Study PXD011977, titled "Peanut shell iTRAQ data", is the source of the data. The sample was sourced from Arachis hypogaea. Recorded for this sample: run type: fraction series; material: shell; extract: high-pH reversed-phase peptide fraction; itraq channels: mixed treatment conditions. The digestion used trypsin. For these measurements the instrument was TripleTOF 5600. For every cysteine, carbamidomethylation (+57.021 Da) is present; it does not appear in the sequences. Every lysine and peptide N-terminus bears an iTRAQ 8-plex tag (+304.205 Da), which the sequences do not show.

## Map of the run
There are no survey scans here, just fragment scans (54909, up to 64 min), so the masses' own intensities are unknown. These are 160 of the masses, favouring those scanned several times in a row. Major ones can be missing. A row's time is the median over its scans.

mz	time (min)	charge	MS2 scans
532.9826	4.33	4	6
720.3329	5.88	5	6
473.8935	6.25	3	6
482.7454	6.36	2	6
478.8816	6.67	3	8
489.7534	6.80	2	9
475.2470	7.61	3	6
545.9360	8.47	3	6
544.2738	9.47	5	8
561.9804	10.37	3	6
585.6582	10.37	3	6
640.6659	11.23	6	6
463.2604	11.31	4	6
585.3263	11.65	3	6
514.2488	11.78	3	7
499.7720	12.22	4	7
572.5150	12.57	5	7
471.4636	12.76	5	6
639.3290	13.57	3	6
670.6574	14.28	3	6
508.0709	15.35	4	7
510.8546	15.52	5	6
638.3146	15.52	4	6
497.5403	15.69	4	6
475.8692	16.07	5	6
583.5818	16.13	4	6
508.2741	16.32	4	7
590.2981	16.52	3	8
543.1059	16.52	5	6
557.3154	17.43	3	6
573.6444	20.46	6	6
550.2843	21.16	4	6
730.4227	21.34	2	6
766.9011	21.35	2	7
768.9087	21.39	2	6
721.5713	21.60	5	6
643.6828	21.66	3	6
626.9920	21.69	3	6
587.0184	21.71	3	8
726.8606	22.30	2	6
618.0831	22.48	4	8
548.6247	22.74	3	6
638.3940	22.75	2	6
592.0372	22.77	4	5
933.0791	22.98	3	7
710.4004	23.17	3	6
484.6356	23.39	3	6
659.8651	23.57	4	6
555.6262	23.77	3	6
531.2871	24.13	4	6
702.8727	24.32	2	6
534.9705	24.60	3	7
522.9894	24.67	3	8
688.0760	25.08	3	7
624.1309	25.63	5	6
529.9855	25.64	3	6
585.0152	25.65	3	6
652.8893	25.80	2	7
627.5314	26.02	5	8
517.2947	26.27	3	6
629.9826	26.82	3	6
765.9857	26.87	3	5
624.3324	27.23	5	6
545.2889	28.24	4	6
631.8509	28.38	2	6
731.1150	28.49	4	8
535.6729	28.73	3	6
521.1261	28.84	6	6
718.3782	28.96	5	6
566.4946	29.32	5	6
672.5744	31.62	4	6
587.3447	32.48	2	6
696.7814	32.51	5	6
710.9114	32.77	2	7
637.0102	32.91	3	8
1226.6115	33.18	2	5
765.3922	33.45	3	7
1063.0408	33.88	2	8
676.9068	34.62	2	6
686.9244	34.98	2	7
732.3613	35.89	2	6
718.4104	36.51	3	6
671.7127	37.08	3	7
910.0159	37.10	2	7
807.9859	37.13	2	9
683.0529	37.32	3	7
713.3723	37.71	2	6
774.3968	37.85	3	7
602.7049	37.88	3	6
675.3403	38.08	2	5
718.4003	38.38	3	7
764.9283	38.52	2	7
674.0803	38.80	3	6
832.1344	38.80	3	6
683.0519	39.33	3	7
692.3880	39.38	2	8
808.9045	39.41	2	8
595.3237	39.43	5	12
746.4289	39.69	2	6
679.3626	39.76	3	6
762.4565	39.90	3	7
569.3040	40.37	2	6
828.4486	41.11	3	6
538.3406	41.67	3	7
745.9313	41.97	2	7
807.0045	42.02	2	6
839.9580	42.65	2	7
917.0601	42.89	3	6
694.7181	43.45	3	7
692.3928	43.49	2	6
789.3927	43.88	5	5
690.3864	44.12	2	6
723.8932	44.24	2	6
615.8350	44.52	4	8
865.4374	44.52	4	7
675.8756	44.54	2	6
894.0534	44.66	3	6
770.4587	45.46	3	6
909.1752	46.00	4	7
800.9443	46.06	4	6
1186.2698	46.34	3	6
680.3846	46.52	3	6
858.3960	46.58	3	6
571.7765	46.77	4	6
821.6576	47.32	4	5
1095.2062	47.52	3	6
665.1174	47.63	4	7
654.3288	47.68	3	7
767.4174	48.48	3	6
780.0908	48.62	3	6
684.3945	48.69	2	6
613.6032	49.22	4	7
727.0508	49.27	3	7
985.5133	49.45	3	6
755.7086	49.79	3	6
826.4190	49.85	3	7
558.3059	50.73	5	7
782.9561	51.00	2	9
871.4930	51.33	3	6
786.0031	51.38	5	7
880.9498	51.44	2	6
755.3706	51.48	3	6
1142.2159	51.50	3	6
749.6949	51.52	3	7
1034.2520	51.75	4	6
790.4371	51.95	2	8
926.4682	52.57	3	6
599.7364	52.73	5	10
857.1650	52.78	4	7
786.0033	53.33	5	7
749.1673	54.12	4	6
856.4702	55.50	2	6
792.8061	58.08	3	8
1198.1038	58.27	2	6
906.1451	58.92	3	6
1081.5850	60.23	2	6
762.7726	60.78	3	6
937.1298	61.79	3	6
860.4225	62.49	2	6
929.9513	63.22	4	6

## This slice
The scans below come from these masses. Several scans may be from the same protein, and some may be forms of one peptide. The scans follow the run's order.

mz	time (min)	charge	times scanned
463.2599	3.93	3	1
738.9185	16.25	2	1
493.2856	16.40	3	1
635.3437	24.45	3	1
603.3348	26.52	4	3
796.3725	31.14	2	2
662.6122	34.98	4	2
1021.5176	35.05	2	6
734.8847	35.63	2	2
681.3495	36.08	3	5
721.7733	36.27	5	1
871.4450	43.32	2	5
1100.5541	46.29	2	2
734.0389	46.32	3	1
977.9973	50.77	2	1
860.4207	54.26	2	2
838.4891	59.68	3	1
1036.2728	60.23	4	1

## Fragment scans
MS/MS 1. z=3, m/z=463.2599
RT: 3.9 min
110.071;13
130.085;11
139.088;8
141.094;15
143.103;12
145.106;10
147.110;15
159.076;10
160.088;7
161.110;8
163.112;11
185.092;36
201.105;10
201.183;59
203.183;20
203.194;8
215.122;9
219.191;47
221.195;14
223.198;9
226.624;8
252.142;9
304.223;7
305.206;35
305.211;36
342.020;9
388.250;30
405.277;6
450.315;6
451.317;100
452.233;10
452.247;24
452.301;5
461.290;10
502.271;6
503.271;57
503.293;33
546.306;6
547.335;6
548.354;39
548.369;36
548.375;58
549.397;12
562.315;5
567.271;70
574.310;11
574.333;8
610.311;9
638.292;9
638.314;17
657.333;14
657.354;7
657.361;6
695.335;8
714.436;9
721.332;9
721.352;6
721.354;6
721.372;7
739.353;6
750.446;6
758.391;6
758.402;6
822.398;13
Peak labels: {"y1 +K": 451.317, "y2 +P": 548.369, "b1 +M(+15.99)": 452.247, "b2 +D": 567.271, "b3 +A": 638.314, "b4 +T": 739.353, "b3-CH4SO": 574.310, "b4-H2O": 721.352, "b5-H2O": 822.398, "a3": 610.311, "whole tag": 305.211}
Putative peptide: M(+15.99)DATTPK
Estimated probability: 99%
Other possibilities: -

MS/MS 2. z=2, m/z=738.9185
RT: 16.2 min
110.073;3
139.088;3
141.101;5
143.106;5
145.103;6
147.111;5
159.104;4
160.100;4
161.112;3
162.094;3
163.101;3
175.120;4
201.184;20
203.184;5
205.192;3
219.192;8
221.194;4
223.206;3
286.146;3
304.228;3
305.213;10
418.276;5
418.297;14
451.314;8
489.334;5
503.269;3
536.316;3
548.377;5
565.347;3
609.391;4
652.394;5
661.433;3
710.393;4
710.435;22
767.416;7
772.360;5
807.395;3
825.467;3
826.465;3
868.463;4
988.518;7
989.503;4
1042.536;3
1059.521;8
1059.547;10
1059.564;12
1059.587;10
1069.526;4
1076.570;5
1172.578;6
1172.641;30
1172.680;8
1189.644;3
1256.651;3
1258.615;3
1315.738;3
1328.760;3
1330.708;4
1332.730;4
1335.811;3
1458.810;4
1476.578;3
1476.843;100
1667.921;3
Peak labels: {"y1 +R": 175.120, "y5": 609.391, "y6 +T": 710.435, "y7 +D": 825.467, "y8 +Y": 988.518, "y9 +A": 1059.564, "b1 +L": 418.297, "b2 +A": 489.334, "b3 +Y": 652.394, "b4 +D": 767.416, "b5 +T": 868.463, "b6 2+ +H": 503.269, "b7 +A": 1076.570, "b8 +I": 1189.644, "y9-NH3": 1042.536, "p": 1476.843, "H immonium": 110.073, "whole tag": 305.213}
Putative peptide: LAYDTHAIIR
Estimated probability: 99%
Other possibilities: -

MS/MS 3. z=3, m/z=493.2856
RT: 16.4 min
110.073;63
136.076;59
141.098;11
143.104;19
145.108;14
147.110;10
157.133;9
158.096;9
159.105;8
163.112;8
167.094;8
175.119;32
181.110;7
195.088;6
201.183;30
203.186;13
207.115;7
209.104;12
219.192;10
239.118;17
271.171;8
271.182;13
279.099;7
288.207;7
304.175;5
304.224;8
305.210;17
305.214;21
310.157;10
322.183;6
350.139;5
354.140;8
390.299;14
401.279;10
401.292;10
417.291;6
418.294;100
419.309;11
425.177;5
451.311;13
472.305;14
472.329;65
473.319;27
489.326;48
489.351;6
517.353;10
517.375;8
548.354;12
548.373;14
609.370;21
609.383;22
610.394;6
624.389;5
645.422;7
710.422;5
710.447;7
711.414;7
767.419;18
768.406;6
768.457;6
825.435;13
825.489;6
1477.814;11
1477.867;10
Peak labels: {"y1 +R": 175.119, "y2 +I": 288.207, "y3 +I": 401.292, "y4 +A": 472.329, "y5 +H": 609.383, "y6 +T": 710.422, "b1 +L": 418.294, "b2 +A": 489.326, "b4 +YD": 767.419, "y2-NH3": 271.171, "a1": 390.299, "int. HA-CO": 181.110, "int. HA": 209.104, "int. YD": 279.099, "int. DTH": 354.140, "int. DTHA": 425.177, "H immonium": 110.073, "Y immonium": 136.076, "whole tag": 305.214}
Putative peptide: LAYDTHAIIR isolated at M+1
Estimated probability: 99%
Other possibilities: -

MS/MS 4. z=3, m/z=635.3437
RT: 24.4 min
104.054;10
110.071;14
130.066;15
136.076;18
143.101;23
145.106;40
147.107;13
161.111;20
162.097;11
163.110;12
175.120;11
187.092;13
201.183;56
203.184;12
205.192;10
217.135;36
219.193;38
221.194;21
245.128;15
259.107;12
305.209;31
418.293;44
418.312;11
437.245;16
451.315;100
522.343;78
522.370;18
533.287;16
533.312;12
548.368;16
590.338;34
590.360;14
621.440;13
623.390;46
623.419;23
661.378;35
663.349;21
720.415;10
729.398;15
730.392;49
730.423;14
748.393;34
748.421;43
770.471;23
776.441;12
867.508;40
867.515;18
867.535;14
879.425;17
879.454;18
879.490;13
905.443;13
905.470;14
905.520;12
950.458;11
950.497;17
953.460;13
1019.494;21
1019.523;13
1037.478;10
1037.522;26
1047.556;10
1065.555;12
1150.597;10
Peak labels: {"y1 +K": 451.315, "y4 +FTA": 770.471, "y5 +P": 867.515, "b1 +L": 418.293, "b3 +GD": 590.338, "b4 +A": 661.378, "b5 +S": 748.421, "b6 +M": 879.454, "b7 +A": 950.497, "b8 +S": 1037.522, "b5-H2O": 730.392, "b8-H2O": 1019.523, "a5": 720.415, "M immonium": 104.054, "whole tag": 305.209}
Putative peptide: LGDASMASPFTAK
Estimated probability: 99%
Other possibilities: -

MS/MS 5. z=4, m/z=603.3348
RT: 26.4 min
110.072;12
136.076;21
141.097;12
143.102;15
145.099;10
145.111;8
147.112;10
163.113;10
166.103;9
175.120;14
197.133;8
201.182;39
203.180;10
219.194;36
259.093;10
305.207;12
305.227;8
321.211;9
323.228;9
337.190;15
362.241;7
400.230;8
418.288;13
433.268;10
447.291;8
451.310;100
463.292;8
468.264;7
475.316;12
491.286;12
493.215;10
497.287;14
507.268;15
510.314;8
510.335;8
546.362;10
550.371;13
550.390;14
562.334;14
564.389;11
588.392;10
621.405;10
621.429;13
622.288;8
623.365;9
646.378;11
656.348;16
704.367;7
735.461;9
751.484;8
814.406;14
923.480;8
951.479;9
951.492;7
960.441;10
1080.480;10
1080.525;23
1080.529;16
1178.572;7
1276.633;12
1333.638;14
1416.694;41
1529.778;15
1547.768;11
Peak labels: {"y1 +K": 451.310, "y2 +V": 550.390, "y3 +A": 621.429, "b1 +W": 491.286, "b2 +A": 562.334, "b4 +HD": 814.406, "b5 +H": 951.479, "b6 +E": 1080.525, "b8 +PV": 1276.633, "b9 +G": 1333.638, "b11 +TL": 1547.768, "b10-H2O": 1416.694, "b11-H2O": 1529.778, "a1": 463.292, "a5": 923.480, "H immonium": 110.072}
Putative peptide: WAHDHEPVGTLLEAVK
Estimated probability: 99%
Other possibilities: -

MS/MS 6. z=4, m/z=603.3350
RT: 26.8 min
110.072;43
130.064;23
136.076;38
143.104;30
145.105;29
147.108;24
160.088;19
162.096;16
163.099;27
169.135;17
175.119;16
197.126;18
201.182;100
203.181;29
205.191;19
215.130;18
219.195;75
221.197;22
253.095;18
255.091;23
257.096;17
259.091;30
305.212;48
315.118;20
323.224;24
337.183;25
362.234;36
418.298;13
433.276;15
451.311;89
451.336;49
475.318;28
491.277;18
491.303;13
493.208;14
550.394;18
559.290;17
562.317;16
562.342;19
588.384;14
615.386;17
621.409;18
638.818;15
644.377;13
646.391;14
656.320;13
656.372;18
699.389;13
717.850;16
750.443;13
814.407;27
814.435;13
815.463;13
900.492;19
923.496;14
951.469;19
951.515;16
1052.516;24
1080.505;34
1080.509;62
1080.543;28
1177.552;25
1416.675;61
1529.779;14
Same precursor as scan 5 and at about the same time. The peaks in common include scan 5's b4, b5, b6 and y1.
Peak labels: {"y1 +K": 451.311, "y3 +AV": 621.409, "b2 +WA": 562.317, "b3 +H": 699.389, "b4 +D": 814.407, "b5 +H": 951.469, "b6 +E": 1080.509, "b7 +P": 1177.552, "b8 2+ +V": 638.818, "b10 2+ +GT": 717.850, "y15-H2O 2+": 951.515, "b10-H2O": 1416.675, "b11-H2O": 1529.779, "a6": 1052.516, "H immonium": 110.072, "whole tag": 305.212}
Putative peptide: WAHDHEPVGTLLEAVK
Estimated probability: 99%
Other possibilities: -

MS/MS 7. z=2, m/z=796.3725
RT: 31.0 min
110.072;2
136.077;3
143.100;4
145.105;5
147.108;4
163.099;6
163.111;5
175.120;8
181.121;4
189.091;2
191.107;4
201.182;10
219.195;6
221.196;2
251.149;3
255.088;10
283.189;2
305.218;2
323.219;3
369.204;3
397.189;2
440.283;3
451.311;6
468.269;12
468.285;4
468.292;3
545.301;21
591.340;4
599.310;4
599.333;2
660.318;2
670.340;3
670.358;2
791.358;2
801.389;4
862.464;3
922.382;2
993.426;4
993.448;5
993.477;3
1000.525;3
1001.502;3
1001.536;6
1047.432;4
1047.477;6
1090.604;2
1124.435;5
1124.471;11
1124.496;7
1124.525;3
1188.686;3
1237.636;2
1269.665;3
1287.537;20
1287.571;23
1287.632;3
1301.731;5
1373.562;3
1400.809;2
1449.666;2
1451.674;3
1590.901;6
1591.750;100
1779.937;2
Peak labels: {"y1 +R": 175.120, "y4 +LQE": 545.301, "y6 +MD": 791.358, "y8 +AM": 993.448, "y9 +M": 1124.496, "b1 +Y": 468.269, "b2 +M": 599.310, "b3 +A": 670.358, "b4 +M": 801.389, "b6 +MD": 1047.477, "a1": 440.283, "p": 1591.750, "Y immonium": 136.077}
Putative peptide: YMAMMDLQER
Estimated probability: 99%
Other possibilities: -

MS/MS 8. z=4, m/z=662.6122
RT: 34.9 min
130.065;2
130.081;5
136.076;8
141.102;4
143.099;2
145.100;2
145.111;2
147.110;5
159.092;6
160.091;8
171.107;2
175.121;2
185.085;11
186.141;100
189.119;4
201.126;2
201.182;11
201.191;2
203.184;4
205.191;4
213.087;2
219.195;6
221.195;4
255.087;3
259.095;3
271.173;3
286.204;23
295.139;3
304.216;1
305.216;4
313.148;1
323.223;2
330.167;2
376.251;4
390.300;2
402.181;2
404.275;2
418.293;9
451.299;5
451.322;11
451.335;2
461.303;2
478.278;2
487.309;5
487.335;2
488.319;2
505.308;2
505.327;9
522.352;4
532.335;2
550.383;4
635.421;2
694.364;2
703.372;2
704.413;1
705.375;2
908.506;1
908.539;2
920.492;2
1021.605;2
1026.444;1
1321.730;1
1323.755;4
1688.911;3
Peak labels: {"y1 +K": 451.322, "y2 +V": 550.383, "y11": 1688.911, "b1 +L": 418.293, "b2 +S": 505.327, "y8-H2O": 1321.730, "b2-H2O": 487.309, "a1": 390.300, "Y immonium": 136.076}
Putative peptide: LSPQSAASYVFRDEELVK
Estimated probability: 90%
Other possibilities: -

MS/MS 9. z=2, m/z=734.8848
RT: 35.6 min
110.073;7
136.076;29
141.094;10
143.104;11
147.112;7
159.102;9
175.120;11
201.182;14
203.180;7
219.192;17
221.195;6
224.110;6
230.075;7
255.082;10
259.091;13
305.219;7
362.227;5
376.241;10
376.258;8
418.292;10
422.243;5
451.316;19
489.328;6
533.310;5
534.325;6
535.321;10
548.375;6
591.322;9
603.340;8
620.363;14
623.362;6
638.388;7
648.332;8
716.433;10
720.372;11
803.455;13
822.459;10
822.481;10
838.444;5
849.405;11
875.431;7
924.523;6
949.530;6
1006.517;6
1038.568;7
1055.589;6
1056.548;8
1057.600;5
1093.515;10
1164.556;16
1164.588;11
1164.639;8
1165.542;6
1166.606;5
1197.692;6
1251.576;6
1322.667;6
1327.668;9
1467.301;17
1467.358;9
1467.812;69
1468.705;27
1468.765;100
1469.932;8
Peak labels: {"y1 +R": 175.120, "y5": 591.322, "y6 +E": 720.372, "y7 +E": 849.405, "y9 +LM": 1093.515, "b1 +A": 376.241, "b2 +L": 489.328, "b3 +M": 620.363, "p": 1468.765}
Putative peptide: ALMEEIATMR
Estimated probability: 85%
Other possibilities: -

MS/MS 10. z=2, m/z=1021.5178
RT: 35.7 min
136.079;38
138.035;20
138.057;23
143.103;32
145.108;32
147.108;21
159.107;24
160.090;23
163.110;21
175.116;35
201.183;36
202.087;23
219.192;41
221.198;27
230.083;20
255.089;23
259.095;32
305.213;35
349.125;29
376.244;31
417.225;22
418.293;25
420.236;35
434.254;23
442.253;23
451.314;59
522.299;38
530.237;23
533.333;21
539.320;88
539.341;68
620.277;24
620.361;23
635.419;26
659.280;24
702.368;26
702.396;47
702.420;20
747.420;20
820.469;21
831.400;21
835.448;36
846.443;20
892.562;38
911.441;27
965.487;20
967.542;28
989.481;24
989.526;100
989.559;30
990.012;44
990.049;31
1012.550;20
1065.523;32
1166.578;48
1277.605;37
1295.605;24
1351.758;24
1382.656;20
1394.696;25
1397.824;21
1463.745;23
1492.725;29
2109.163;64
Peak labels: {"y1 +R": 175.116, "y5": 539.320, "y6 +Y": 702.396, "y9 +FSE": 1065.523, "y10 +T": 1166.578, "y11 +E": 1295.605, "y12 +V": 1394.696, "b4": 747.420, "y5-NH3": 522.299, "y11-H2O": 1277.605, "a3": 620.361, "p-CH4SO 2+": 989.526}
Putative peptide: PM(+15.99)VVETFSEYPPLGR
Estimated probability: 95%
Other possibilities: P(+15.99)MVVETFSEYPPLGR (prob. 5%)
These differ only in where the modification sits.

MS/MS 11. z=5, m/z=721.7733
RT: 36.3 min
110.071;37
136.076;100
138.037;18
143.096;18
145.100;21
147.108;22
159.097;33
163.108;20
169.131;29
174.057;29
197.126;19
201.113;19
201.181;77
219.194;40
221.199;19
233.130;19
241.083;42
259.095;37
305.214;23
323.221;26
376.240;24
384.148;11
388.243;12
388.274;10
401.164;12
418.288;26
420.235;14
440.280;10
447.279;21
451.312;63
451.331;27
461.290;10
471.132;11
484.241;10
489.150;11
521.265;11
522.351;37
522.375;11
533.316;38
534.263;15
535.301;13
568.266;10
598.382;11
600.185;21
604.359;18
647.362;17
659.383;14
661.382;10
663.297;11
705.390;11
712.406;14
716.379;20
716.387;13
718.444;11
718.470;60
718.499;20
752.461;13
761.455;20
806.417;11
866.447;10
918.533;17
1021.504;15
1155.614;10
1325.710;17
Peak labels: none made
Putative peptide: no peptide assigned

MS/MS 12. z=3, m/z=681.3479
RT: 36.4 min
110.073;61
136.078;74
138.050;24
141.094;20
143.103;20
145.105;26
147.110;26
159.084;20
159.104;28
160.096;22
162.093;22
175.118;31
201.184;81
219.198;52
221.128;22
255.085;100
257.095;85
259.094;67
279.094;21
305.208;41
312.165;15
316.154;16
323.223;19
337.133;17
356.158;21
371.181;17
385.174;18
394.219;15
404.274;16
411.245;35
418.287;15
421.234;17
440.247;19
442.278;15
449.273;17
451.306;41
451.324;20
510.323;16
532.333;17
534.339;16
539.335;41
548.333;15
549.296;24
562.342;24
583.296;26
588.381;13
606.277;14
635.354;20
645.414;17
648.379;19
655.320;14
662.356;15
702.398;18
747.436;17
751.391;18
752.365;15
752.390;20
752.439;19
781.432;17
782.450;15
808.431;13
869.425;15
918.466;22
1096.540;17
Same neutral mass as scan 10, at another charge. The peaks in common include scan 10's b4, y1 and y6.
Peak labels: {"y1 +R": 175.118, "y4 +PLG": 442.278, "y5 +P": 539.335, "y6 +Y": 702.398, "y8 +SE": 918.466, "b2 +PM(+15.99)": 549.296, "b3 +V": 648.379, "b4 +V": 747.436, "Y immonium": 136.078}
Putative peptide: PM(+15.99)VVETFSEYPPLGR
Estimated probability: 75%
Other possibilities: P(+15.99)MVVETFSEYPPLGR (prob. 10%)
These differ only in where the modification sits.

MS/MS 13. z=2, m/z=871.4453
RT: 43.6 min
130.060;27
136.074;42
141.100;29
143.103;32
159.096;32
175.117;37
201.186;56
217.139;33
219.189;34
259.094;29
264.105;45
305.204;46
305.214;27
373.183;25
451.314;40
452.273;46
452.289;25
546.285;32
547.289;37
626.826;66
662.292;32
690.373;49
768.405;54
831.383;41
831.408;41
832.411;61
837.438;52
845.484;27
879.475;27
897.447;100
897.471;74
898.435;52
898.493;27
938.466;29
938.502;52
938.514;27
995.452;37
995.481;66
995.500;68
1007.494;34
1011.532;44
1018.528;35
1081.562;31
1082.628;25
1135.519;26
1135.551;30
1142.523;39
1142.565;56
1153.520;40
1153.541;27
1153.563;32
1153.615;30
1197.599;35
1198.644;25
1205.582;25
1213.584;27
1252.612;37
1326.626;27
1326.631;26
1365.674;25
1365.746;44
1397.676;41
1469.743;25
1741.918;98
Peak labels: {"y2 +MN": 264.105, "b4": 690.373, "b5 +F": 837.438, "b6 +T": 938.502, "b8 +SQ": 1153.563, "b10 +VI": 1365.746, "b7-H2O": 1007.494, "b8-H2O": 1135.551, "p": 1741.918, "whole tag": 305.214}
Putative peptide: EAANFTSQVIIMN
Estimated probability: 60%
Other possibilities: -

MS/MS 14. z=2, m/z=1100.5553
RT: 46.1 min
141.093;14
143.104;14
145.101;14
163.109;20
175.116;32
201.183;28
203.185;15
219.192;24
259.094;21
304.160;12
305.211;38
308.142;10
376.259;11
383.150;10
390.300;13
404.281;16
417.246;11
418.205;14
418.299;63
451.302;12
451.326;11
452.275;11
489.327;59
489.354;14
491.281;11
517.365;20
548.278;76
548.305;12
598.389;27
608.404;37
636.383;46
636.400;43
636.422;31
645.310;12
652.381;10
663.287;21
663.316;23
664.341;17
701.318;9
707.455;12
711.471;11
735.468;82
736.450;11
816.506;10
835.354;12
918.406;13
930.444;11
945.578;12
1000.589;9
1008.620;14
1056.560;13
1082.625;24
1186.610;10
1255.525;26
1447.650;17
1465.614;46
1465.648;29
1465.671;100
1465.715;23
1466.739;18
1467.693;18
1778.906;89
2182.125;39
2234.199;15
Peak labels: {"y1 +R": 175.116, "y2 +E": 304.160, "y3 +I": 417.246, "y4 +M": 548.278, "y5 +N(+0.98)": 663.316, "y7 +GD": 835.354, "y11": 1255.525, "y13 +PI": 1465.671, "b1 +I": 418.299, "b2 +A": 489.327, "b3 +F": 636.400, "b4 +V": 735.468, "y5-H2O": 645.310, "y13-H2O": 1447.650, "a1": 390.300, "a3": 608.404, "whole tag": 305.211}
Putative peptide: IAFVPISGFEGDN(+0.98)MIER
Estimated probability: 99%
Other possibilities: -

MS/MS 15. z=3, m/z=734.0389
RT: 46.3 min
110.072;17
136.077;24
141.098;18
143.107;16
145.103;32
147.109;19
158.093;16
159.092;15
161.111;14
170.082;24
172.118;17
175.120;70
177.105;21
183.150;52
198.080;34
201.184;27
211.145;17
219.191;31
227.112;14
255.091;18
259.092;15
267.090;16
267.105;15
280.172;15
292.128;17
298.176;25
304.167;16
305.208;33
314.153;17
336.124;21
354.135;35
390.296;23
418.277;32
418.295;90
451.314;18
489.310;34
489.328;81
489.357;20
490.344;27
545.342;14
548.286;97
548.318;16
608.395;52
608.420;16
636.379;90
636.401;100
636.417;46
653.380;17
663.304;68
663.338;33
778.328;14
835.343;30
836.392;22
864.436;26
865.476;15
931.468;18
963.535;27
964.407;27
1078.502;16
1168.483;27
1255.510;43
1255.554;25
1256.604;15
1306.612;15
The same neutral mass as scan 14, in a different charge state and at about the same time. The peaks in common include scan 14's b1, b2, b3, y1, y2, y4, y5 and y11.
Peak labels: {"y1 +R": 175.120, "y2 +E": 304.167, "y4 +MI": 548.286, "y5 +N(+0.98)": 663.304, "y6 +D": 778.328, "y8 +EG": 964.407, "y10 +GF": 1168.483, "y11 +S": 1255.510, "b1 +I": 418.295, "b2 +A": 489.328, "b3 +F": 636.401, "y1-NH3": 158.093, "a1": 390.296, "int. SGF": 292.128, "int. PIS": 298.176}
Putative peptide: IAFVPISGFEGDN(+0.98)MIER
Estimated probability: 99%
Other possibilities: -

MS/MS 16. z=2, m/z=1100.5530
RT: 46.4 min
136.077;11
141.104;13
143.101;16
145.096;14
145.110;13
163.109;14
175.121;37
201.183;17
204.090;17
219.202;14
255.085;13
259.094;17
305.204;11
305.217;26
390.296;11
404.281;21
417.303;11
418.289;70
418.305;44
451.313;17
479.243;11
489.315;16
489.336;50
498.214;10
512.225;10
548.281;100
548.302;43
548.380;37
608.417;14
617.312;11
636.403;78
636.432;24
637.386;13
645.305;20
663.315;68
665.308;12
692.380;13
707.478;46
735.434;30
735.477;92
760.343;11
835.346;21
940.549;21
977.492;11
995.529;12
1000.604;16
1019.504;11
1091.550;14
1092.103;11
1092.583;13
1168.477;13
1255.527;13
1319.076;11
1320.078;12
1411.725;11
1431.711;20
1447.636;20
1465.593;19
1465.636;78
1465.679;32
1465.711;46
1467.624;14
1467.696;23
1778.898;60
The same neutral mass as scan 15, in a different charge state and at about the same time. The peaks in common include scan 15's b1, b2, b3, y1, y4, y5, y10 and y11.
Peak labels: {"y1 +R": 175.121, "y4 +MIE": 548.281, "y5 +N(+0.98)": 663.315, "y7 +GD": 835.346, "y10 +GFE": 1168.477, "y11 +S": 1255.527, "y13 +PI": 1465.679, "b1 +I": 418.289, "b2 +A": 489.336, "b3 +F": 636.403, "b4 +V": 735.477, "y5-H2O": 645.305, "y6-H2O": 760.343, "y13-H2O": 1447.636, "a1": 390.296, "a3": 608.417, "a4": 707.478, "p-H2O 2+": 1091.550}
Putative peptide: IAFVPISGFEGDN(+0.98)MIER
Estimated probability: 98%
Other possibilities: -

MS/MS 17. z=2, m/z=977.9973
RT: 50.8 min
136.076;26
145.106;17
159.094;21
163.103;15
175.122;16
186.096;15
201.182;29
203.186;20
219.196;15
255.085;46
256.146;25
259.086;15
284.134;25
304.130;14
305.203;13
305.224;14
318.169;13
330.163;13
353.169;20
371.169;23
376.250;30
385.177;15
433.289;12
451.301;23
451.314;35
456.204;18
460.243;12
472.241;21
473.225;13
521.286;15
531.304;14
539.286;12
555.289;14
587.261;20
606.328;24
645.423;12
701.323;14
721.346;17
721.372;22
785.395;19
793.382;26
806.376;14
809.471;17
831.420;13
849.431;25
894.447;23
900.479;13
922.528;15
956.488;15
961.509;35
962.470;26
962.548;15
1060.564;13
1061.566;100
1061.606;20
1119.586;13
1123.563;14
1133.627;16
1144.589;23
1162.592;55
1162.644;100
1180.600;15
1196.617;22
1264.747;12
Peak labels: {"y7": 793.382, "y8 +T": 894.447, "b1 +A": 376.250, "b4 +TED": 721.372, "b5 +Q": 849.431, "b7 +LV": 1061.566, "b8 +T": 1162.644, "b5-H2O": 831.420, "W immonium": 159.094}
Putative peptide: ATEDQLVTPWSFSVA
Estimated probability: 30%
Other possibilities: -

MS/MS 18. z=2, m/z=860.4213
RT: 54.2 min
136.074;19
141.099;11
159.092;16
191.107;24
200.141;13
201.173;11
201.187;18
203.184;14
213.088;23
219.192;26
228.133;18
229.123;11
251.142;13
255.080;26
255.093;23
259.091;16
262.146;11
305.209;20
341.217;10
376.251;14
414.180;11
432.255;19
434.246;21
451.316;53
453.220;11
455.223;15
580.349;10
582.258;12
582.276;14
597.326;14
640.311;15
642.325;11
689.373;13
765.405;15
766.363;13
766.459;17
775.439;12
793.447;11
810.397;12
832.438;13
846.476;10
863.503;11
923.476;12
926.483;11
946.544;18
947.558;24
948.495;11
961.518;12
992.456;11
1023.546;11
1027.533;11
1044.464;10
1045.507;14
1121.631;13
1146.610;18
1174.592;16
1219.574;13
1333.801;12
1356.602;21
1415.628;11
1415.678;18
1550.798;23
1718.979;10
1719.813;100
Peak labels: {"y3 +FMR": 453.220, "y4 +E": 582.276, "y6 +LD": 810.397, "y7 +L": 923.476, "b2 +EY": 597.326, "b6": 1023.546, "Y immonium": 136.074}
Putative peptide: EYAELLDEFMR
Estimated probability: 90%
Other possibilities: -

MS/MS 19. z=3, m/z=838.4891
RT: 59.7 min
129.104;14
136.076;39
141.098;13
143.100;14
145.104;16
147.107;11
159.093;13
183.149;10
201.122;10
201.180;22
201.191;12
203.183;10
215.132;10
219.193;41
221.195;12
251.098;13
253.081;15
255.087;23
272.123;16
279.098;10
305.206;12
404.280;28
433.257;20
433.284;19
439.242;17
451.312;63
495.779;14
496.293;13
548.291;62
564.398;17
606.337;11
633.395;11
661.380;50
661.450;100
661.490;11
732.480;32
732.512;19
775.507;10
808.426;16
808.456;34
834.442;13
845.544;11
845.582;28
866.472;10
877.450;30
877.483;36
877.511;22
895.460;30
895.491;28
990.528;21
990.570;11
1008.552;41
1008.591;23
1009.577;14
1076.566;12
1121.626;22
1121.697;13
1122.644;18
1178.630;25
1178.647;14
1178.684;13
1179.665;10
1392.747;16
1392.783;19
Peak labels: {"y1 +K": 451.312, "y2 +L": 564.398, "y3 +P": 661.450, "y4 +A": 732.480, "y5 +I": 845.582, "y7 +YI": 1121.697, "b2 +QD": 548.291, "b3 +L": 661.380, "b4 +F": 808.456, "b5 +S": 895.491, "b6 +L": 1008.552, "b7 +L": 1121.626, "b8 +G": 1178.684, "b10 +VD": 1392.783, "b5-H2O": 877.483, "b6-H2O": 990.570, "a3": 633.395, "int. SL": 201.122, "int. GVD": 272.123, "int. DY": 279.098, "Y immonium": 136.076}
Putative peptide: QDLFSLLGVDYIIAPLK
Estimated probability: 99%
Other possibilities: -

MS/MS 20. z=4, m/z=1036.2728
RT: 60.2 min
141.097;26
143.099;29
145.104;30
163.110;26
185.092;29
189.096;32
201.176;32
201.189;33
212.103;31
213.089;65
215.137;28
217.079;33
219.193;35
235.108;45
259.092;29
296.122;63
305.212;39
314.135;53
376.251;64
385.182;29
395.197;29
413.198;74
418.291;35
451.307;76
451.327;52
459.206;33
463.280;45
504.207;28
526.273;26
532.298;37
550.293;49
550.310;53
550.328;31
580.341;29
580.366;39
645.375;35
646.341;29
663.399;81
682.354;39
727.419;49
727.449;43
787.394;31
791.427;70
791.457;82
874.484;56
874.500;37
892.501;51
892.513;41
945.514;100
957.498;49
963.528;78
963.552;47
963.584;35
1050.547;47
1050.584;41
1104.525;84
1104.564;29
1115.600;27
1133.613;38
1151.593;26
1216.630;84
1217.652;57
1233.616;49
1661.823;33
Peak labels: {"y1 +K": 451.327, "y2 +E": 580.366, "y3 +F": 727.419, "y5 +DD": 957.498, "y6 +F": 1104.564, "y7 +I": 1217.652, "b1 +A": 376.251, "b2 +S": 463.280, "b3 +S": 550.310, "b4 +I": 663.399, "b5 +Q": 791.457, "b6 +T": 892.501, "b7 +A": 963.552, "b8 +S": 1050.584, "b3-H2O": 532.298, "b4-H2O": 645.375, "b6-H2O": 874.500, "b7-H2O": 945.514, "b9-H2O": 1133.613, "int. PDT": 314.135}
Putative peptide: ASSIQTASTTELDAVSAFSEIVPDTVIFDDFEK
Estimated probability: 90%
Other possibilities: -

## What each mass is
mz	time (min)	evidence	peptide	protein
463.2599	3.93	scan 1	M(+15.99)DATTPK	Elongation factor 1-alpha (A0A445BD10)
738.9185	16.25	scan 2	LAYDTHAIIR	transaldolase (A0A445ASR2)
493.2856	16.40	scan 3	LAYDTHAIIR isolated at M+1	transaldolase (A0A445ASR2)
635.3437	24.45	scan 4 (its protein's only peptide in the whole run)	LGDASMASPFTAK	Manganese-transporting ATPase PDR2 (A0A445C1J5) (rests on one peptide)
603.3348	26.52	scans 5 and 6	WAHDHEPVGTLLEAVK	Malic enzyme (A0A445D2W2)
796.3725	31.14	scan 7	YMAMMDLQER	a variant or close relative of Malic enzyme (A0A445D2W2)
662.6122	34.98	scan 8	LSPQSAASYVFRDEELVK	transaldolase (A0A445ASR2)
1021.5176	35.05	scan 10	PM(+15.99)VVETFSEYPPLGR (site uncertain)	Elongation factor 1-alpha (A0A445BD10)
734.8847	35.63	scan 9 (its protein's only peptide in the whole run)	ALMEEIATMR	Endoplasmic reticulum transmembrane protein (A0A445BWS2) (rests on one peptide)
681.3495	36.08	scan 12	PM(+15.99)VVETFSEYPPLGR (uncertain)	Elongation factor 1-alpha (A0A445BD10), if the peptide is right
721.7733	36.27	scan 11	no label	-
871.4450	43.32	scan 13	EAANFTSQVIIMN (uncertain)	Elongation factor 1-alpha (A0A445BD10), if the peptide is right
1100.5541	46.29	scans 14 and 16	IAFVPISGFEGDN(+0.98)MIER	Elongation factor 1-alpha (A0A445BD10)
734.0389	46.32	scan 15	IAFVPISGFEGDN(+0.98)MIER	Elongation factor 1-alpha (A0A445BD10)
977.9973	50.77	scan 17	ATEDQLVTPWSFSVA (only a guess)	Malic enzyme (A0A445D2W2), if the peptide is right
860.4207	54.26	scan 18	EYAELLDEFMR	a variant or close relative of Malic enzyme (A0A445D2W2)
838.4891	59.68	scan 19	QDLFSLLGVDYIIAPLK	transaldolase (A0A445ASR2)
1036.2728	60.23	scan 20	ASSIQTASTTELDAVSAFSEIVPDTVIFDDFEK	transaldolase (A0A445ASR2)

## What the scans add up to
- Scans 1, 10, 14, 15 and 16: 3 peptides of Elongation factor 1-alpha (Ahy_A09g041498, A0A445BD10). These scans cover residues 164-170, 197-213 and 406-420 of its 456 residues. Scans 12 and 13 may belong here too.
- Scans 2, 3, 8, 19 and 20: 4 peptides of transaldolase (Ahy_B01g053827, A0A445ASR2). These scans cover residues 55-87, 165-174, 317-333 and 355-372 of its 417 residues.
- Scans 5, 6, 7 and 18: 3 peptides of Malic enzyme (Ahy_A05g023259, A0A445D2W2) or of its close relatives. Scan 17 may belong here too.